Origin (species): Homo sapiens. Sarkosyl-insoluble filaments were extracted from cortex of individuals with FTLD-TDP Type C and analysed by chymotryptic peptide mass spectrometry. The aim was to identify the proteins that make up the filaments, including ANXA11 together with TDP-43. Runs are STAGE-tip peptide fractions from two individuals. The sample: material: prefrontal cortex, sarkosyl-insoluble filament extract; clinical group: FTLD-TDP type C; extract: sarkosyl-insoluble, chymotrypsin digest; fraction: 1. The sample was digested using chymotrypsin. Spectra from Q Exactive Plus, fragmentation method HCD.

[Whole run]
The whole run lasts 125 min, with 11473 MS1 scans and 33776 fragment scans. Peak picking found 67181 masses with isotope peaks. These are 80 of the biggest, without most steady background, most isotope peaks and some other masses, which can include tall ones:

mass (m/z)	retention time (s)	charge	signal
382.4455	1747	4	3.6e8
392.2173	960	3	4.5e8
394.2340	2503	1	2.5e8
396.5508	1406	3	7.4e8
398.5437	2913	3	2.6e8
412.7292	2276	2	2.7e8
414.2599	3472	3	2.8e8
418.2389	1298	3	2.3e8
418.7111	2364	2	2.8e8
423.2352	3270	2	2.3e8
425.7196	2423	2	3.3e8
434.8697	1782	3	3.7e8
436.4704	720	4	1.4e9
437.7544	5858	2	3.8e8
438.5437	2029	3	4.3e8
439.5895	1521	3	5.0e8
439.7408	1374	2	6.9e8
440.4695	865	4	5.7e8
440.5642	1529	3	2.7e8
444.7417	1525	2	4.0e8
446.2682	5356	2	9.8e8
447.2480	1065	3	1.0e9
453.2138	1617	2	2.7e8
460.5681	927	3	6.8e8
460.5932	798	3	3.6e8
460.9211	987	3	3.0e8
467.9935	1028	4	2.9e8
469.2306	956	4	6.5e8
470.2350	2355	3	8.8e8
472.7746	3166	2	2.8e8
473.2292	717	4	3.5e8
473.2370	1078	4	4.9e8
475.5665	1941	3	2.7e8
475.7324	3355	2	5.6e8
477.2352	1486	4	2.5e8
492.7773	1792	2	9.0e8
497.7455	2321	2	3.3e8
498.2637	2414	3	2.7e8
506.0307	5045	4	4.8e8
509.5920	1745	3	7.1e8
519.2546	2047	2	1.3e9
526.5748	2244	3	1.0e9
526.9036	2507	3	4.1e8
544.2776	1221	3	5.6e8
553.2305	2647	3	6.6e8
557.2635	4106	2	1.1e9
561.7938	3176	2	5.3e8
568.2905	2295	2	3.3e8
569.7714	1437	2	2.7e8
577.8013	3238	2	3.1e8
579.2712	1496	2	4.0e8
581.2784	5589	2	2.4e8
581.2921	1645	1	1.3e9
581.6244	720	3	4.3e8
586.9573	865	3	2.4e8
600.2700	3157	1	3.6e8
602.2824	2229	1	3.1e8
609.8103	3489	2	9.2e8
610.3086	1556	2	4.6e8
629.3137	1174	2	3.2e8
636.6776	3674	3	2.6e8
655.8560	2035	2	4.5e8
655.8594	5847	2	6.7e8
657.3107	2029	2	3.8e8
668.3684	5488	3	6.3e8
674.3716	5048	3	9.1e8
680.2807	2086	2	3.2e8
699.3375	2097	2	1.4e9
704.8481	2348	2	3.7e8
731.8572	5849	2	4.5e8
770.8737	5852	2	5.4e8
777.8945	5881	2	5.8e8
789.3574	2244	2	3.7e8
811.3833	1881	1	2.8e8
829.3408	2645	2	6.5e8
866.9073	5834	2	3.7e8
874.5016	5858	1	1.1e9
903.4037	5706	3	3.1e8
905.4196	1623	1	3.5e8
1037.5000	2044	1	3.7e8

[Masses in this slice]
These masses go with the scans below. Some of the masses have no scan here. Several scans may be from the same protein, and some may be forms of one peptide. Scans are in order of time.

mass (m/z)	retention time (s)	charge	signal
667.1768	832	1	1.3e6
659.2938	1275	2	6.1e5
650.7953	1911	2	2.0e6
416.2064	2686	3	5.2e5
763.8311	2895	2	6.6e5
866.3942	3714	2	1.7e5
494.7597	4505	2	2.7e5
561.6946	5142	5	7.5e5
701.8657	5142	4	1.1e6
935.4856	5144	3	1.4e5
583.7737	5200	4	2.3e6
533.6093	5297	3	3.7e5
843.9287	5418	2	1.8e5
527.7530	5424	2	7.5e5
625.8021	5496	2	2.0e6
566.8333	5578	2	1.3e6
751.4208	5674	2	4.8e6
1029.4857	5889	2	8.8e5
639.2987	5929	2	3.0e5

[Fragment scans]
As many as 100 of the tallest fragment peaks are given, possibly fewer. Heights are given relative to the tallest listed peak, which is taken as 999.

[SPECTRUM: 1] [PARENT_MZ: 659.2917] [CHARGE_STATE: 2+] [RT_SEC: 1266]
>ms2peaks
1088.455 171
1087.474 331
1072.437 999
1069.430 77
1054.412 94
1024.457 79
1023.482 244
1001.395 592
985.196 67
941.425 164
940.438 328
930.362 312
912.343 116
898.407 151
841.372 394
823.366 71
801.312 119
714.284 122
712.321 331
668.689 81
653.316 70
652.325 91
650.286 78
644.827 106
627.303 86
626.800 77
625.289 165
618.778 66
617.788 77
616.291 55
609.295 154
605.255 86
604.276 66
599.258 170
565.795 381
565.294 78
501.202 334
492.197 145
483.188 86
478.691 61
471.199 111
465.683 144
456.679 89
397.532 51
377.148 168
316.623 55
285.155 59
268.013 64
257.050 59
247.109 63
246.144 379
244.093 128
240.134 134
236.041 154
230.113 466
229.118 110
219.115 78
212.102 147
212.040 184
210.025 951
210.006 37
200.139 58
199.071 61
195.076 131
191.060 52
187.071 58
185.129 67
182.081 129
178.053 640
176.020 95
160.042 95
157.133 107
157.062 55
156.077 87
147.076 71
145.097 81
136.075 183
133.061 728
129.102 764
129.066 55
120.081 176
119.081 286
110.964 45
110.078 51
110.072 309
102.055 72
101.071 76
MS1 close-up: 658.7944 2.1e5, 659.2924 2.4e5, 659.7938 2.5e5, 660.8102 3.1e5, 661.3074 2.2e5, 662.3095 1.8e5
Identified fragments: {"y1 +Y": 182.081, "y5": 625.289, "y6 +S": 712.321, "y7 +E": 841.372, "y8 +V": 940.438, "y9 +M[Oxidation]": 1087.474, "b2 +TQ": 230.113, "b3 +M[Oxidation]": 377.148, "b5 +VE": 605.255, "y7-H2O": 823.366, "y10-H2O^2+": 599.258, "b2-H2O": 212.102, "precursor-NH3^2+": 650.286, "imm. Q": 101.071, "imm. E": 102.055, "imm. Y": 136.075}
Likeliest peptide: TQM[Oxidation]VESGTERY at M+1
ID confidence: very high, 99%
Protein: Engulfment and cell motility protein 1 (ELMO1, Q92556)

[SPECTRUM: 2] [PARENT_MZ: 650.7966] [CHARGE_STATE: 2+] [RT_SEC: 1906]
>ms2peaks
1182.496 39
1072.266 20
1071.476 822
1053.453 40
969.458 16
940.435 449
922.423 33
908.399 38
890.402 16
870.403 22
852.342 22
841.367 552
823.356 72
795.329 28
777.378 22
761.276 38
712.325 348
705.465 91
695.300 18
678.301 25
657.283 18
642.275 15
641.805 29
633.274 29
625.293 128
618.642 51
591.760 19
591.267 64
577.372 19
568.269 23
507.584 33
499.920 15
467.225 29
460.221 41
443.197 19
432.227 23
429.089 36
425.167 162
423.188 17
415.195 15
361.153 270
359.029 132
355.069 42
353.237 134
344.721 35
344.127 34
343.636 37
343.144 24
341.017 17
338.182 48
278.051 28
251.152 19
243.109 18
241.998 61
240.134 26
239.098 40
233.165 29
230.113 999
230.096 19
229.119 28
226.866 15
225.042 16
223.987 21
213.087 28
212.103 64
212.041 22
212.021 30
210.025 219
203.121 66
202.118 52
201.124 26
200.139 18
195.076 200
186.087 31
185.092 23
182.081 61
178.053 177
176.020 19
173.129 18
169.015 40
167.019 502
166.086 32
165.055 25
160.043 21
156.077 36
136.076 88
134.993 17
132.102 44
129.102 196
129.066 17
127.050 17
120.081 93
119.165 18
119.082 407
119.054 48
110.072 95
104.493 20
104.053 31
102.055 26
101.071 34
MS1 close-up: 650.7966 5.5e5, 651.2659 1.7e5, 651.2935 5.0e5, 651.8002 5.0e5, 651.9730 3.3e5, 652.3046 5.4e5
Identified fragments: {"y1 +Y": 182.081, "y2 +R": 338.182, "y3 +E": 467.225, "y4 +T": 568.269, "y5 +G": 625.293, "y6 +S": 712.325, "y7 +E": 841.367, "y8 +V": 940.435, "y9 +M": 1071.476, "b2 +TQ": 230.113, "b3 +M": 361.153, "b4 +V": 460.221, "y6-NH3": 695.300, "y7-H2O": 823.356, "y8-H2O": 922.423, "y10-H2O^2+": 591.267, "y10-NH3^2+": 591.760, "b2-H2O": 212.103, "b2-NH3": 213.087, "b3-H2O": 343.144, "b3-NH3": 344.127, "b4-NH3": 443.197, "a2": 202.118, "a4": 432.227, "precursor-NH3^2+": 642.275, "internal-VE-CO": 201.124, "internal-VE": 229.119, "imm. Q": 101.071, "imm. E": 102.055, "imm. M": 104.053, "imm. Y": 136.076}
Likeliest peptide: TQMVESGTERY
ID confidence: very high, 99%
Protein: Engulfment and cell motility protein 1 (ELMO1, Q92556)

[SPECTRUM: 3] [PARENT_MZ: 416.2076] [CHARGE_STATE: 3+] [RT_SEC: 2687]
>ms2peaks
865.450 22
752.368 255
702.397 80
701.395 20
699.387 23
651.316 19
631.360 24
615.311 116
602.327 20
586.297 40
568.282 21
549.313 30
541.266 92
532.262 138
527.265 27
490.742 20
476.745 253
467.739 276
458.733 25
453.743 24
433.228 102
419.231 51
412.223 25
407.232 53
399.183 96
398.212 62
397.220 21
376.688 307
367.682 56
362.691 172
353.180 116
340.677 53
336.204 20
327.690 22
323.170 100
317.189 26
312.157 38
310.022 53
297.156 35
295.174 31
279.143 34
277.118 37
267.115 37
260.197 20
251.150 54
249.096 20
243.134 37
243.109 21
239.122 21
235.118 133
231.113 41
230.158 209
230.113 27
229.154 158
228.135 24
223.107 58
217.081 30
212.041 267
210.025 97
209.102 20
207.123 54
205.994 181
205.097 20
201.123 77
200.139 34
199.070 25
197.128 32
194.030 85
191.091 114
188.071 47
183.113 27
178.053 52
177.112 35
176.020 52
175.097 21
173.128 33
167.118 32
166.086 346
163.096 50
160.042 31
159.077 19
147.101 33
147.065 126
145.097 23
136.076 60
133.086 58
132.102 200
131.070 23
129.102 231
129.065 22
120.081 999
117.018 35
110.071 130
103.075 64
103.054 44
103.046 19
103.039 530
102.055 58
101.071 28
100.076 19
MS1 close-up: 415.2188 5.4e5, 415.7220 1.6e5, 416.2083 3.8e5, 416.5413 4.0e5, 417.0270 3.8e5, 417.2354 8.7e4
Identified fragments: {"y1 +F": 166.086, "b5": 615.311, "b6 +H": 752.368, "b6^2+": 376.688, "b7 +L": 865.450, "b7^2+": 433.228, "b8^2+ +S": 476.745, "b9^2+ +E": 541.266, "y2-H2O": 277.118, "b6-H2O^2+": 367.682, "b8-H2O^2+": 467.739, "b9-H2O^2+": 532.262, "imm. E": 102.055, "imm. H": 110.071, "imm. F": 120.081}
Likeliest peptide: TERVEHLSEF
ID confidence: high, 95%
Protein: Bifunctional coenzyme A synthase (COASY, Q13057)

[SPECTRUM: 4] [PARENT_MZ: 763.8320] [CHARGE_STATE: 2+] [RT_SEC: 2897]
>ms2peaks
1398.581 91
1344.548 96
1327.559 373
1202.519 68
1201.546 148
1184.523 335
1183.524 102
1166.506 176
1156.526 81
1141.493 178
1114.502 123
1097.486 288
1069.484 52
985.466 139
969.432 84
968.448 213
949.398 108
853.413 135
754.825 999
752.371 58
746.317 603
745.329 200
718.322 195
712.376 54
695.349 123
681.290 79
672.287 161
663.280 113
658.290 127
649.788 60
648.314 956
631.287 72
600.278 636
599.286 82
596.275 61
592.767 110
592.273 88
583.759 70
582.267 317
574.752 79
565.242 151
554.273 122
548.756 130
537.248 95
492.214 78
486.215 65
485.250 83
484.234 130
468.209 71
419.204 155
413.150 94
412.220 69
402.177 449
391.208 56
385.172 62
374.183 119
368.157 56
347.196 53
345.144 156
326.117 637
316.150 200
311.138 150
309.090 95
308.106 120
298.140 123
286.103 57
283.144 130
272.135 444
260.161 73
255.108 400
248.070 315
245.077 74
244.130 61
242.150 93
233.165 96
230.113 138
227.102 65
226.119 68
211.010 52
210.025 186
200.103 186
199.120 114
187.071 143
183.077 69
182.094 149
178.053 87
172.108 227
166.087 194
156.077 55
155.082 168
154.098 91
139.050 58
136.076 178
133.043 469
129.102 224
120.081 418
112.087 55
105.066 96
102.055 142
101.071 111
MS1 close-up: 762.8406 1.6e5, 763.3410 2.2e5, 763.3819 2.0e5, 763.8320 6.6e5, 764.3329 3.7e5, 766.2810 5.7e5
Identified fragments: {"y1 +F": 166.087, "y2 +C[Carbamidomethyl]": 326.117, "y3 +S": 413.150, "y10": 1141.493, "y12 +GE": 1327.559, "y13 +A": 1398.581, "b2 +QA": 200.103, "b6": 599.286, "b7 +L": 712.376, "b10 +GTD": 985.466, "b11 +E": 1114.502, "b12 +S": 1201.546, "b13^2+ +C[Carbamidomethyl]": 681.290, "y2-H2O": 308.106, "b2-H2O": 182.094, "b2-NH3": 183.077, "b4-H2O": 368.157, "b6-NH3": 582.267, "b7-NH3": 695.349, "b8-NH3": 752.371, "b9-NH3": 853.413, "b10-NH3": 968.448, "b10-H2O^2+": 484.234, "b11-NH3": 1097.486, "b11-H2O^2+": 548.756, "b12-H2O": 1183.524, "b12-NH3": 1184.523, "b12-H2O^2+": 592.273, "b12-NH3^2+": 592.767, "b13-NH3": 1344.548, "b13-H2O^2+": 672.287, "a1": 101.071, "a2": 172.108, "precursor-H2O^2+": 754.825, "imm. E": 102.055, "imm. R-NH3": 112.087, "imm. F": 120.081, "imm. C(cam)": 133.043}
Likeliest peptide: QAGEGRLGTDESC[Carbamidomethyl]F
ID confidence: very high, 99%
Protein: Annexin A7 (ANXA7, P20073)

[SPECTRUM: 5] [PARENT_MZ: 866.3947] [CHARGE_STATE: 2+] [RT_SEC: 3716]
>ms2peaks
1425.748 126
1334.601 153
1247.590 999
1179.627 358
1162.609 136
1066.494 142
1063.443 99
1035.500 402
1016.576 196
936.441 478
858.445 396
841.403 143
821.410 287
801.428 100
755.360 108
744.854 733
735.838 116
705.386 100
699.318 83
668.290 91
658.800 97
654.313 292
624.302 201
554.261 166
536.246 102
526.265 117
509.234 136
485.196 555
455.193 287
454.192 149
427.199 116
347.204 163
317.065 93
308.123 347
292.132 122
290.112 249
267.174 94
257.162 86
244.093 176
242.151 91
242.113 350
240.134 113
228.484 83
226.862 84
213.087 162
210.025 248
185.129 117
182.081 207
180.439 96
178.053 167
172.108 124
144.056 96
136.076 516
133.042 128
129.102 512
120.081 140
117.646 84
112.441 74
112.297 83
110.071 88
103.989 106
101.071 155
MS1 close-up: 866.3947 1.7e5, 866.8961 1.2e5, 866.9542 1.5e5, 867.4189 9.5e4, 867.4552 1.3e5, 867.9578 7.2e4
Identified fragments: {"y1 +Y": 182.081, "y7": 821.410, "y8 +N[Deamidated]": 936.441, "y9 +V": 1035.500, "y11 +PD": 1247.590, "y11^2+": 624.302, "y12 +S": 1334.601, "y14^2+ +PG": 744.854, "b3 +GAD": 244.093, "b6 +PGS": 485.196, "y12-H2O^2+": 658.800, "y14-H2O^2+": 735.838, "a2": 101.071, "internal-DP": 213.087, "internal-PGS": 242.113, "internal-PGSPD": 454.192, "imm. Y": 136.076}
Likeliest peptide: GADPGSPDVN[Deamidated]GRTPIDY
ID confidence: high, 90%
Protein: ARF GTPase-activating protein GIT1 (GIT1, Q9Y2X7)

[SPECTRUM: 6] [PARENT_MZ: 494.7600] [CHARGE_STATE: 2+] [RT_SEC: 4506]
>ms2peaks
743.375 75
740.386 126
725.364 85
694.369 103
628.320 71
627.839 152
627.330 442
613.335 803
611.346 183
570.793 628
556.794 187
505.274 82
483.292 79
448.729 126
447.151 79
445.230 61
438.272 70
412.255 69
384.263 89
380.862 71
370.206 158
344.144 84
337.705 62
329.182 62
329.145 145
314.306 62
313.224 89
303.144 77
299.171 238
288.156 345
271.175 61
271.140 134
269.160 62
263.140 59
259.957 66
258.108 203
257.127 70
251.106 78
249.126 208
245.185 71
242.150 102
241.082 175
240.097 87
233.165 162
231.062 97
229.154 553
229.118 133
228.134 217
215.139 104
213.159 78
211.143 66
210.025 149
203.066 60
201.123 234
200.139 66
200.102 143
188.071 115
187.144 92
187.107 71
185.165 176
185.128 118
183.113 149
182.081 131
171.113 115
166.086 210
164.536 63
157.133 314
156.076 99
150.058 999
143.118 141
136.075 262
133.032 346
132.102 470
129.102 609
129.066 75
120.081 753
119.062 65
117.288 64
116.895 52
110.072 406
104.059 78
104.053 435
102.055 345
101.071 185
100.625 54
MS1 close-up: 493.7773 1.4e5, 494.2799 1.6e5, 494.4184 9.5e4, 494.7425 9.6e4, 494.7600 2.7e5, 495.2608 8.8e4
Identified fragments: {"y1 +M": 150.058, "y2 +V": 249.126, "b2 +IG": 171.113, "b3 +G": 228.134, "b5 +LA": 412.255, "b6 +A": 483.292, "b7 +Q": 611.346, "b8 +E": 740.386, "y7-H2O": 743.375, "a2": 143.118, "a3": 200.139, "imm. Q": 101.071, "imm. E": 102.055, "imm. M": 104.053}
Likeliest peptide: IGGLAAQEVM
ID confidence: very high, 99%
Protein: Ubiquitin-like modifier-activating enzyme 1 (UBA1, P22314)

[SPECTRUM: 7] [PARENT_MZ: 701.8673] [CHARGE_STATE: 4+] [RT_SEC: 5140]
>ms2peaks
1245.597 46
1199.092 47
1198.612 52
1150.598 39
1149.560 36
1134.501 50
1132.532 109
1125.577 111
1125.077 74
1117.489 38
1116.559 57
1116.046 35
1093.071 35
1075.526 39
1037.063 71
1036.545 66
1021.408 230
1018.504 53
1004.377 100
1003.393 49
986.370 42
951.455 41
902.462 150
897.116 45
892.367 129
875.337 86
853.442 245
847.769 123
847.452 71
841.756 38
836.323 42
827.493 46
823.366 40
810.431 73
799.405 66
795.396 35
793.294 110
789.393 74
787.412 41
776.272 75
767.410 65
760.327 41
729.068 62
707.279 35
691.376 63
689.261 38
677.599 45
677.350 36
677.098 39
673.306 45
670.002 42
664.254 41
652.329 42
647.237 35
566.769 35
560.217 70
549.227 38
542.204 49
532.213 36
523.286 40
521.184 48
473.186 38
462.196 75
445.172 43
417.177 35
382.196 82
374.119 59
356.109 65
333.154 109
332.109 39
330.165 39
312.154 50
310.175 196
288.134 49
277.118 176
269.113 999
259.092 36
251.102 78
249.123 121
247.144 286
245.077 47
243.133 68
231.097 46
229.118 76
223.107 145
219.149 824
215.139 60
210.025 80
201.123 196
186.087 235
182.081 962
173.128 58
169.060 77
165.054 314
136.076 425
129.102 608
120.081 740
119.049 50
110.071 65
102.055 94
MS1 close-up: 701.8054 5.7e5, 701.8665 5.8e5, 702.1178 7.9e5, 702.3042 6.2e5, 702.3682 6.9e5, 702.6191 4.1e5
Identified fragments: {"y1 +Y": 182.081, "y2 +K": 310.175, "y4 +NV": 523.286, "y5 +E": 652.329, "y6 +H": 789.393, "y8 +TQ": 1018.504, "y9 +N": 1132.532, "y9^2+": 566.769, "y18^2+": 1036.545, "y18^3+": 691.376, "y19^3+ +I": 729.068, "y20^3+ +D": 767.410, "y21^3+ +E": 810.431, "y22^3+ +E": 853.442, "y23^3+ +F": 902.462, "y23^4+": 677.098, "b2 +VF": 247.144, "b21^2+": 1198.612, "b21^3+": 799.405, "a2": 219.149, "internal-DI-CO": 201.123, "internal-LT": 215.139, "internal-DI": 229.118, "internal-TE": 231.097, "internal-EI": 243.133, "internal-ED": 245.077, "internal-FE-CO": 249.123, "internal-EE": 259.092, "internal-FE": 277.118, "internal-EED-H2O": 356.109, "internal-EED": 374.119, "internal-FEED": 521.184, "imm. E": 102.055, "imm. H": 110.071, "imm. F": 120.081, "imm. Y": 136.076, "y23^4+ isotope": 677.350, "y23^4+ 2nd isotope": 677.599}
Likeliest peptide: VFEEDIGGKKLTEIINTQHENVKY
ID confidence: very high, 99%
Protein: Glycerol-3-phosphate dehydrogenase [NAD(+)], cytoplasmic (GPD1, P21695)
Probably mixed in: ANFESDEVELSY (2+), giving b2 186.087, y2 269.113, b3 333.154, y3 382.196, b4 462.196, b5 549.227, b6 664.254, b7 793.294, b8 892.367, b9 1021.408

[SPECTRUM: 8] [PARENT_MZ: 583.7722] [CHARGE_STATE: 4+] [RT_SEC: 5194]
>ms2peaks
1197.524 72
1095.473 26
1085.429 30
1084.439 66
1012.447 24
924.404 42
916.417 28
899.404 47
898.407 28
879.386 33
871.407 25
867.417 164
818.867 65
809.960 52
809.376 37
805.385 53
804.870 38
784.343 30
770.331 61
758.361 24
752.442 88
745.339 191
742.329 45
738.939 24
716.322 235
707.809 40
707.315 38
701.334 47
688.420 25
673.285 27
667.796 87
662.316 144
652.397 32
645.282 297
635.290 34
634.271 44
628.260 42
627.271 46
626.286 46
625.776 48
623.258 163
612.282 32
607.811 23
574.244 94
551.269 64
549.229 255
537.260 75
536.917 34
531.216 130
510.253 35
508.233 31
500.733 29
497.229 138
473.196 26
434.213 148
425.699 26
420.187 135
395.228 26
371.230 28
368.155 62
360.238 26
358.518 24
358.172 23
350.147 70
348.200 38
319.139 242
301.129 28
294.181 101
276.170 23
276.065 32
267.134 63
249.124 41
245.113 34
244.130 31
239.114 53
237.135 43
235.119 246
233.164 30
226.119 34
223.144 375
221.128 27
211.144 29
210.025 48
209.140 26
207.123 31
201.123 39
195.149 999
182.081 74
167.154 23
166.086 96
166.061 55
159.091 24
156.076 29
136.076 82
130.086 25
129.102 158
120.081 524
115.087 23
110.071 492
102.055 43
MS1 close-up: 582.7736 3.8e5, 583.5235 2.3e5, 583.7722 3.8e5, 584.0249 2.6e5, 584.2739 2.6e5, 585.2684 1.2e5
Identified fragments: none
Likeliest peptide: no reliable match

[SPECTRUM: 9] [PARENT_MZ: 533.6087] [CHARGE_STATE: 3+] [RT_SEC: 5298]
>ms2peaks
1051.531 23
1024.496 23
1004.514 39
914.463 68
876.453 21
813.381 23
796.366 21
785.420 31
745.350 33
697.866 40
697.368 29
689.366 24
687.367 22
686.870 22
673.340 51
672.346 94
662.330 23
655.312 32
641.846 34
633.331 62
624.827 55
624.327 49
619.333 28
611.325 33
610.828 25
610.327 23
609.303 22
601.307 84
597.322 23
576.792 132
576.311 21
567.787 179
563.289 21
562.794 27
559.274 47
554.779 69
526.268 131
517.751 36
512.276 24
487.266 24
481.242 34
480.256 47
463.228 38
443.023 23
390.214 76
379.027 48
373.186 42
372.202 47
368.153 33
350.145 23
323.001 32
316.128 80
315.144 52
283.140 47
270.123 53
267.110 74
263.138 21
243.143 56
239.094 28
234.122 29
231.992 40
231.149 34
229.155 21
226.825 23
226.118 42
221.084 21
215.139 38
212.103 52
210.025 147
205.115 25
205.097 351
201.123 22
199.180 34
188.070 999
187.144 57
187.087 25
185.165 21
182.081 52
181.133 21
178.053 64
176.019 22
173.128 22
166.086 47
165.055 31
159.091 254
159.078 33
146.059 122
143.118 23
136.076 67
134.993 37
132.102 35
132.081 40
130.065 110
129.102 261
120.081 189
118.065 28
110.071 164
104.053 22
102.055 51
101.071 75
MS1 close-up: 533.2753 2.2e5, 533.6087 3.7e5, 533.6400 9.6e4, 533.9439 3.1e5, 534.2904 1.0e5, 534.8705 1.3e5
Identified fragments: {"y1 +W": 205.097, "y6": 813.381, "b2 +KN": 243.143, "b3 +F": 390.214, "b4 +P": 487.266, "b5 +N": 601.307, "b6 +A": 672.346, "b7 +I": 785.420, "b8 +E": 914.463, "b9 +H": 1051.531, "b9^2+": 526.268, "b10^2+ +T": 576.792, "b11^2+ +L": 633.331, "b12^2+ +Q": 697.368, "y1-H2O": 187.087, "y2-H2O": 315.144, "y2-NH3": 316.128, "y6-NH3": 796.366, "b2-NH3": 226.118, "b3-H2O": 372.202, "b3-NH3": 373.186, "b6-NH3": 655.312, "b9-NH3^2+": 517.751, "b10-H2O^2+": 567.787, "b11-H2O^2+": 624.327, "b11-NH3^2+": 624.827, "internal-PNA": 283.140, "internal-EHT-H2O": 350.145, "internal-EHT": 368.153, "internal-HTLQ": 480.256, "internal-IEHT": 481.242, "imm. Q": 101.071, "imm. E": 102.055, "imm. H": 110.071, "imm. F": 120.081, "imm. W": 159.091, "b12^2+ isotope": 697.866}
Likeliest peptide: KNFPNAIEHTLQW at M+1
ID confidence: very high, 99%
Protein: Ubiquitin-like modifier-activating enzyme 1 (UBA1, P22314)

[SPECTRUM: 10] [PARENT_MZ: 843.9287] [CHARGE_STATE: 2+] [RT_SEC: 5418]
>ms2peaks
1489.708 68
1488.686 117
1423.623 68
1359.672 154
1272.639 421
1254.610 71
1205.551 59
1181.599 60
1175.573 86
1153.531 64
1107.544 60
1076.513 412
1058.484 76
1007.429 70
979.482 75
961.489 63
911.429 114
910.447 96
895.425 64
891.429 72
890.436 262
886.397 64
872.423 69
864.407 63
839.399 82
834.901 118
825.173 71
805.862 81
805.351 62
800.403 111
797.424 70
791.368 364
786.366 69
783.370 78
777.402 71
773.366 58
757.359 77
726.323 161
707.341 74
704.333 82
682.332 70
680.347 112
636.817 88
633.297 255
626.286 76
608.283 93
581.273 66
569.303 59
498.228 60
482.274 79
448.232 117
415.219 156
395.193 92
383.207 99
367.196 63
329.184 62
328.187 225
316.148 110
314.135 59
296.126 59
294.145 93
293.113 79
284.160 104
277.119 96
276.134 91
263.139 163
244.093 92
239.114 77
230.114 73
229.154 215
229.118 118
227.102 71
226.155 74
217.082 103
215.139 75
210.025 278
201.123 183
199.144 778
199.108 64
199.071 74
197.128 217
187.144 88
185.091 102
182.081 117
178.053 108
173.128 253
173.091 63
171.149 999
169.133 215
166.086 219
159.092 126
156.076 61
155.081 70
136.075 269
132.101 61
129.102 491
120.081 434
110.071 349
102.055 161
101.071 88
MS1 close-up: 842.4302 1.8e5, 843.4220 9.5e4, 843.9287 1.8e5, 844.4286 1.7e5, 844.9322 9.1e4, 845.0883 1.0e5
Identified fragments: {"y1 +F": 166.086, "y2 +Q": 294.145, "y3 +T": 395.193, "y5 +HT": 633.297, "y6 +A": 704.333, "y7 +S": 791.368, "y8 +V": 890.436, "y9 +W": 1076.513, "y10 +V": 1175.573, "y11 +P": 1272.639, "y11^2+": 636.817, "y12 +S": 1359.672, "y12^2+": 680.347, "b2 +VV": 199.144, "b3 +E": 328.187, "b4 +S": 415.219, "b7 +PVW": 797.424, "y2-H2O": 276.134, "y2-NH3": 277.119, "y7-H2O": 773.366, "y8-H2O": 872.423, "y11-H2O": 1254.610, "a2": 171.149, "internal-PV-CO": 169.133, "internal-SP": 185.091, "internal-PV": 197.128, "internal-ES-H2O": 199.071, "internal-VE-CO": 201.123, "internal-ES": 217.082, "internal-VE": 229.118, "internal-TQ": 230.114, "internal-HT": 239.114, "internal-SPV": 284.160, "internal-ESP-H2O": 296.126, "internal-ESP": 314.135, "internal-VES": 316.148, "internal-PVW": 383.207, "internal-PVWV": 482.274, "imm. Q": 101.071, "imm. E": 102.055, "imm. H": 110.071, "imm. F": 120.081, "imm. W": 159.092}
Likeliest peptide: VVESPVWVSAHTTQF
ID confidence: very high, 99%
Protein: Galactocerebrosidase (GALC, P54803)

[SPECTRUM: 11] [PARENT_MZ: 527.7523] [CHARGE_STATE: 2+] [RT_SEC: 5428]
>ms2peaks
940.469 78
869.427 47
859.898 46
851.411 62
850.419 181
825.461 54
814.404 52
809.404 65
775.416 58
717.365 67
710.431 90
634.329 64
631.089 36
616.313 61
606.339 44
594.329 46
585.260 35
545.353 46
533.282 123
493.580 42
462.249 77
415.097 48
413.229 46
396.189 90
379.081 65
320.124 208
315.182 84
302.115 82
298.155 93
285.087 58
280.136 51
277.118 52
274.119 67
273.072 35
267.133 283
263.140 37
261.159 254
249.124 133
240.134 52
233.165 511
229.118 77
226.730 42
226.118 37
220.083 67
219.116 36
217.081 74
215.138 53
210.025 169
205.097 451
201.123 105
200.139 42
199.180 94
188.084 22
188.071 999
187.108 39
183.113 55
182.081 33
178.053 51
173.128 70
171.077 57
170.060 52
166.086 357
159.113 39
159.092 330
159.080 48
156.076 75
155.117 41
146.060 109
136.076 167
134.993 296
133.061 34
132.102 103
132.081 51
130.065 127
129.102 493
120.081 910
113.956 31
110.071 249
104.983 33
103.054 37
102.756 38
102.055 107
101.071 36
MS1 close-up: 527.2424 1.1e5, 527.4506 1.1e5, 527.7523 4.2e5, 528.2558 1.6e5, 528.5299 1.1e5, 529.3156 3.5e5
Identified fragments: {"y1 +W": 205.097, "y2 +D": 320.124, "b2 +KW": 315.182, "b3 +F": 462.249, "b4 +A": 533.282, "b5 +T": 634.329, "b7 +TD": 850.419, "y2-H2O": 302.115, "b2-NH3": 298.155, "b6-H2O": 717.365, "a5": 606.339, "imm. F": 120.081, "imm. W": 159.092}
Likeliest peptide: KWFATTDW
ID confidence: very high, 99%
Protein: cAMP-dependent protein kinase catalytic subunit beta (PRKACB, P22694) (or a close relative)

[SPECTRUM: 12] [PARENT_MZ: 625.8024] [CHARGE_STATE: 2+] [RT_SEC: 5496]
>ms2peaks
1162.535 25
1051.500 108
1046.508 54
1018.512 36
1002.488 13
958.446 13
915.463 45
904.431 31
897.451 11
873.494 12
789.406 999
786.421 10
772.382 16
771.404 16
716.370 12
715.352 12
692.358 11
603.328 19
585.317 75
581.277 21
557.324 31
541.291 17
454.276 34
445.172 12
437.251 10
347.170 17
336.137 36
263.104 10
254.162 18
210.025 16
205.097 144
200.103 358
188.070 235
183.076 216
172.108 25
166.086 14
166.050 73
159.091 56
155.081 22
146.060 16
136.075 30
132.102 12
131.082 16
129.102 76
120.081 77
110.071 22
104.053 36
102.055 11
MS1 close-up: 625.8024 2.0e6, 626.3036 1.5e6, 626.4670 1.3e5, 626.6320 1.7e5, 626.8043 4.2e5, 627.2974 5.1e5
Identified fragments: {"y1 +W": 205.097, "y2 +M": 336.137, "y5 +RVT": 692.358, "y6 +P": 789.406, "y7 +D": 904.431, "y8 +F": 1051.500, "b2 +AQ": 200.103, "b3 +F": 347.170, "b6 +DPR": 715.352, "b8 +VT": 915.463, "b9 +M": 1046.508, "y6-NH3": 772.382, "y9-NH3": 1162.535, "y9-H2O^2+": 581.277, "b2-NH3": 183.076, "b4-NH3": 445.172, "b8-H2O": 897.451, "a2": 172.108, "a9": 1018.512, "internal-PR": 254.162, "internal-FD": 263.104, "internal-PRVT": 454.276, "internal-PRVTM": 585.317, "imm. M": 104.053, "imm. F": 120.081, "imm. W": 159.091}
Likeliest peptide: AQFDPRVTMW
ID confidence: very high, 99%
Protein: Glycerol-3-phosphate dehydrogenase [NAD(+)], cytoplasmic (GPD1, P21695)

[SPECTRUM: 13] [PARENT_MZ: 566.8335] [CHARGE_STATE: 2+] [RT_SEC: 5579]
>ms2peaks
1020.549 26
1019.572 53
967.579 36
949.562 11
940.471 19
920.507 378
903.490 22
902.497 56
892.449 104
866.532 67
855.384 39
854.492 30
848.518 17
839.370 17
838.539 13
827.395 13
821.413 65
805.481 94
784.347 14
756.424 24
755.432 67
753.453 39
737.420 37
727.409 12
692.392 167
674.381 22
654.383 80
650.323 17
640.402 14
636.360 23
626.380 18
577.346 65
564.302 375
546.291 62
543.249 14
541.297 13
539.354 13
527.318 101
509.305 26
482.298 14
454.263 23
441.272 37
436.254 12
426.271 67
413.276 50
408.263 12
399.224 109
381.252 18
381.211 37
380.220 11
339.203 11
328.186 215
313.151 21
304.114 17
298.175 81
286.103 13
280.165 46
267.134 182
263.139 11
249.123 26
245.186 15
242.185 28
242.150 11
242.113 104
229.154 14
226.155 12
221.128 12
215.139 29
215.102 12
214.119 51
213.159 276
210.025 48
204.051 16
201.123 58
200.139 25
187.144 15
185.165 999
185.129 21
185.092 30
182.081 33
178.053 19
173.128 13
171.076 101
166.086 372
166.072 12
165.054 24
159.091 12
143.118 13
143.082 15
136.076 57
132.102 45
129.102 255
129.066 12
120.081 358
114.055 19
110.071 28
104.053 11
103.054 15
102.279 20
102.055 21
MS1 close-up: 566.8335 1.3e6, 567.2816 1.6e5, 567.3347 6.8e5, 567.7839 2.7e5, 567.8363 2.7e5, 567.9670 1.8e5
Identified fragments: {"y1 +F": 166.086, "y2 +T": 267.134, "y3 +L": 380.220, "y5 +PS": 564.302, "y6 +K": 692.392, "y7 +I": 805.481, "y8 +D": 920.507, "y9 +V": 1019.572, "b2 +LV": 213.159, "b3 +D": 328.186, "b4 +I": 441.272, "b7 +KPS": 753.453, "b8 +L": 866.532, "b9 +T": 967.579, "y2-H2O": 249.123, "y5-H2O": 546.291, "y6-H2O": 674.381, "y8-H2O": 902.497, "y8-NH3": 903.490, "b8-H2O": 848.518, "b9-H2O": 949.562, "a2": 185.165, "a4": 413.276, "a8": 838.539, "internal-SL-CO": 173.128, "internal-PS": 185.092, "internal-LT-CO": 187.144, "internal-SL": 201.123, "internal-VD": 215.102, "internal-LT": 215.139, "internal-KP": 226.155, "internal-IK": 242.185, "internal-PSL-H2O": 280.165, "internal-PSL": 298.175, "internal-PSLT": 399.224, "internal-IKPS": 426.271, "internal-DIKP": 454.263, "imm. F": 120.081}
Likeliest peptide: LVDIKPSLTF
ID confidence: very high, 99%
Protein: Bifunctional coenzyme A synthase (COASY, Q13057)

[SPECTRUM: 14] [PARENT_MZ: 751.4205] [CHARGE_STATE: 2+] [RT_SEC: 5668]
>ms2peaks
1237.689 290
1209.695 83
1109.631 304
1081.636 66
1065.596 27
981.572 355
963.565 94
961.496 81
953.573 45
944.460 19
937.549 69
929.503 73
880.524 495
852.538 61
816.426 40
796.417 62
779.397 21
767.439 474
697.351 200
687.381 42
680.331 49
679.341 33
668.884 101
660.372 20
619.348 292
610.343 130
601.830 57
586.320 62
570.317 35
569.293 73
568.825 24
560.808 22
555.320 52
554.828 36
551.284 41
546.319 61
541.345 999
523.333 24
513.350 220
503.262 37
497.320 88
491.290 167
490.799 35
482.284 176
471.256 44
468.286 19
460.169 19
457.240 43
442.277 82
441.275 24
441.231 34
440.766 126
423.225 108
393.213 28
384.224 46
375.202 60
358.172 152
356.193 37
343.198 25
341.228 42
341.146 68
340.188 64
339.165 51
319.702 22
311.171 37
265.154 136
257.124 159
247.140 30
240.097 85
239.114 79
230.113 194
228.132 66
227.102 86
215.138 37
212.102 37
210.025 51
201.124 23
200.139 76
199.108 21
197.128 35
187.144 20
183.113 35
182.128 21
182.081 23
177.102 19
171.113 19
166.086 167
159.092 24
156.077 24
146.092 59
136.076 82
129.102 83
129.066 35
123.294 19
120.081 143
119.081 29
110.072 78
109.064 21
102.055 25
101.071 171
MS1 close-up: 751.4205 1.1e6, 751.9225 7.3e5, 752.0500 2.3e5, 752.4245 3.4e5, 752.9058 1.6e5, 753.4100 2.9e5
Identified fragments: {"y1 +F": 166.086, "y2 +V": 265.154, "y3 +Q": 393.213, "y8": 961.496, "b3 +RAL": 341.228, "b4 +T": 442.277, "b5 +V": 541.345, "b6^2+ +P": 319.702, "b7 +E": 767.439, "b7^2+": 384.224, "b8 +L": 880.524, "b8^2+": 440.766, "b9 +T": 981.572, "b9^2+": 491.290, "b10 +Q": 1109.631, "b10^2+": 555.320, "b11 +Q": 1237.689, "b11^2+": 619.348, "b12^2+ +V": 668.884, "y3-H2O": 375.202, "y4-H2O": 503.262, "b5-H2O": 523.333, "b9-H2O": 963.565, "b9-H2O^2+": 482.284, "b10-H2O^2+": 546.319, "b11-H2O^2+": 610.343, "b12-NH3^2+": 660.372, "a5": 513.350, "a9": 953.573, "a10": 1081.636, "a11": 1209.695, "internal-TV-H2O": 183.113, "internal-LT-CO": 187.144, "internal-VP": 197.128, "internal-PE-CO": 199.108, "internal-QV-CO": 200.139, "internal-TV": 201.124, "internal-TQ-H2O": 212.102, "internal-LT": 215.138, "internal-PE": 227.102, "internal-QV": 228.132, "internal-TQ": 230.113, "internal-QQ": 257.124, "internal-PEL": 340.188, "internal-LTQ": 343.198, "internal-QQV": 356.193, "internal-TQQ": 358.172, "internal-PELT": 441.231, "internal-TQQV": 457.240, "internal-LTQQ": 471.256, "internal-PELTQ": 569.293, "internal-PELTQQ": 697.351, "imm. Q": 101.071, "imm. E": 102.055, "imm. F": 120.081}
Likeliest peptide: RALTVPELTQQVF
ID confidence: very high, 99%
Protein: Tubulin beta chain (TUBB, P07437)

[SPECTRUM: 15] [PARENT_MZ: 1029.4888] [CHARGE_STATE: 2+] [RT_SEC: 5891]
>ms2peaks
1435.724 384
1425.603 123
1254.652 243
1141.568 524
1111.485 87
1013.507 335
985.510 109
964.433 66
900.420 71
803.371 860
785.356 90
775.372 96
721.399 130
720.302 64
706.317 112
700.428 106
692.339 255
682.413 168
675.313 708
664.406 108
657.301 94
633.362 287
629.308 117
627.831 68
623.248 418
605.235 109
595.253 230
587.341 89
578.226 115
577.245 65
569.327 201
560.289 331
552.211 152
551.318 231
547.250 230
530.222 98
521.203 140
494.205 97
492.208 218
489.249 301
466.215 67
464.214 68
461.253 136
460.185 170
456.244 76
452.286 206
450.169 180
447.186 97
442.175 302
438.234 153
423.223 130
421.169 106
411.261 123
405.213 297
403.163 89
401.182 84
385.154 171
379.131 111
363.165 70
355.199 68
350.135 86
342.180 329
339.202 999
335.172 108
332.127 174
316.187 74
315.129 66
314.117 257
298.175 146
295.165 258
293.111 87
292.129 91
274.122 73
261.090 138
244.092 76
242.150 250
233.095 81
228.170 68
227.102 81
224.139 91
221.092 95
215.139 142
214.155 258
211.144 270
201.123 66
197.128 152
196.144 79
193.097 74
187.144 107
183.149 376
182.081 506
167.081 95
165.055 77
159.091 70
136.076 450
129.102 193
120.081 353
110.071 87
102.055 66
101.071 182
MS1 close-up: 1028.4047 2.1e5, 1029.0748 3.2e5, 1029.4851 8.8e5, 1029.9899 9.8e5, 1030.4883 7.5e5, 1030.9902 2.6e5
Identified fragments: {"y1 +Y": 182.081, "y2 +I": 295.165, "y3 +Q": 423.223, "y5 +PI": 633.362, "y12": 1435.724, "b2 +EM": 261.090, "b3 +A": 332.127, "b4 +A": 403.163, "b5 +G": 460.185, "b6 +Y": 623.248, "b7 +P": 720.302, "b10 +PFF": 1111.485, "b13 +ADQ": 1425.603, "y3-H2O": 405.213, "b3-H2O": 314.117, "b4-H2O": 385.154, "b5-H2O": 442.175, "b6-H2O": 605.235, "a1": 102.055, "a2": 233.095, "a6": 595.253, "internal-MAA": 274.122, "internal-AGY": 292.129, "internal-ADQ": 315.129, "internal-QPI": 339.202, "internal-PPF": 342.180, "internal-AAGY": 363.165, "internal-PIQI": 452.286, "internal-PPFF": 489.249, "internal-PPFFA": 560.289, "internal-PPFFAD": 675.313, "internal-PFFADQ": 706.317, "imm. Q": 101.071, "imm. F": 120.081, "imm. Y": 136.076}
Likeliest peptide: EMAAGYPPFFADQPIQIY
ID confidence: very high, 99%
Protein: cAMP-dependent protein kinase catalytic subunit beta (PRKACB, P22694) (or a close relative)

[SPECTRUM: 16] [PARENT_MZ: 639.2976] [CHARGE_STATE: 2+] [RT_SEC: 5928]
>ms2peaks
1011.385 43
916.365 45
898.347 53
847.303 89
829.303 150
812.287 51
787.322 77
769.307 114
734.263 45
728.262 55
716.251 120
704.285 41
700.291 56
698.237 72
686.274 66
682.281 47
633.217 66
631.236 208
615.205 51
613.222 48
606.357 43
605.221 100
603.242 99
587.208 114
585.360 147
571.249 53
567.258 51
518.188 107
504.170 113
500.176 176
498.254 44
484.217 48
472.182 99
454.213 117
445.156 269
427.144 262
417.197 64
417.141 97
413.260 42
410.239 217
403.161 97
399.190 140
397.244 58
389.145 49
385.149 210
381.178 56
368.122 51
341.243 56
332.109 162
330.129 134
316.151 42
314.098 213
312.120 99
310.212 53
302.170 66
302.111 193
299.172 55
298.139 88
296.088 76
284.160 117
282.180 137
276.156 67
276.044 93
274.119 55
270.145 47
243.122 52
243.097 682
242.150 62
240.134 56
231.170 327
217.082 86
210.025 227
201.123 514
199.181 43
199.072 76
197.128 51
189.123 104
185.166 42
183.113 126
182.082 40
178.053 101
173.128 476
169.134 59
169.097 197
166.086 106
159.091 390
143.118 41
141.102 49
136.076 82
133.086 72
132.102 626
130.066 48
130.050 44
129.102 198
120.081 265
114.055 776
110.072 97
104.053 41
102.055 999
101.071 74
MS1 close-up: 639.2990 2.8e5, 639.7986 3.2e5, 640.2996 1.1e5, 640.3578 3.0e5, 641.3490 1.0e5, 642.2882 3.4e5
Identified fragments: {"y1 +L": 132.102, "y2 +V": 231.170, "b1 +[Acetyl]-A": 114.055, "b2 +E": 243.097, "b3 +S": 330.129, "b4 +D": 445.156, "b5 +W": 631.236, "b7 +DT": 847.303, "b3-H2O": 312.120, "b4-H2O": 427.144, "b5-H2O": 613.222, "b7-H2O": 829.303, "a5": 603.242, "internal-TVT-H2O": 284.160, "internal-DTV-H2O": 298.139, "internal-TVT": 302.170, "internal-ESD-H2O": 314.098, "internal-DTV": 316.151, "internal-ESD": 332.109, "internal-WDT-H2O": 385.149, "internal-SDW": 389.145, "internal-WDT": 403.161, "internal-DWD": 417.141, "internal-DTVT": 417.197, "internal-SDWD": 504.170, "internal-ESDW": 518.188, "imm. E": 102.055, "imm. W": 159.091}
Likeliest peptide: [Acetyl]-AESDWDTVTVL
ID confidence: very high, 99%
Protein: Endothelial differentiation-related factor 1 (EDF1, O60869)

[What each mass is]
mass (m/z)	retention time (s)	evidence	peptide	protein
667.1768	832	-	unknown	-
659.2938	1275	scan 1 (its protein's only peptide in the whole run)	TQM[Oxidation]VESGTERY at M+1	ELMO1 (rests on one peptide)
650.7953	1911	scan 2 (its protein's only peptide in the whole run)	TQMVESGTERY	ELMO1 (rests on one peptide)
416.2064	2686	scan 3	TERVEHLSEF	COASY
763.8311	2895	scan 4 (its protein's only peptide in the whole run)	QAGEGRLGTDESC[Carbamidomethyl]F	ANXA7 (rests on one peptide)
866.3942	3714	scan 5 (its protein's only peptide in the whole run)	GADPGSPDVN[Deamidated]GRTPIDY	GIT1 (rests on one peptide)
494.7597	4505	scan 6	IGGLAAQEVM	UBA1
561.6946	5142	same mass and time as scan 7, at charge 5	VFEEDIGGKKLTEIINTQHENVKY	GPD1
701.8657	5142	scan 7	VFEEDIGGKKLTEIINTQHENVKY	GPD1
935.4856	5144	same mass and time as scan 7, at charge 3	VFEEDIGGKKLTEIINTQHENVKY	GPD1
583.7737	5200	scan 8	unknown	-
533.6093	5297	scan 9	KNFPNAIEHTLQW at M+1	UBA1
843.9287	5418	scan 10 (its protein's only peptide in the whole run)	VVESPVWVSAHTTQF	GALC (rests on one peptide)
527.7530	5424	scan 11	KWFATTDW	PRKACB (or a close relative)
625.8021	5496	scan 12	AQFDPRVTMW	GPD1
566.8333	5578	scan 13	LVDIKPSLTF	COASY
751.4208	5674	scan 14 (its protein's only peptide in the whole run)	RALTVPELTQQVF	TUBB (rests on one peptide)
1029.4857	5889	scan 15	EMAAGYPPFFADQPIQIY	PRKACB (or a close relative)
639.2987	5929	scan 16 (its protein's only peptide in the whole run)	[Acetyl]-AESDWDTVTVL	EDF1 (rests on one peptide)

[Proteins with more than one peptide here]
- Scans 3 and 13: 2 peptides of Bifunctional coenzyme A synthase (COASY, Q13057). These scans cover residues 245-264 of its 564 residues.
- Scans 6 and 9: 2 peptides of Ubiquitin-like modifier-activating enzyme 1 (UBA1, P22314). These scans cover residues 401-410 and 635-647 of its 1058 residues.
- Scans 7 and 12: 2 peptides of Glycerol-3-phosphate dehydrogenase [NAD(+)], cytoplasmic (GPD1, P21695). These scans cover residues 30-63 of its 349 residues.
- Scans 11 and 15: 2 peptides of cAMP-dependent protein kinase catalytic subunit beta (PRKACB, P22694). These scans cover residues 231-248 and 296-303 of its 351 residues. Each could also come from a close relative.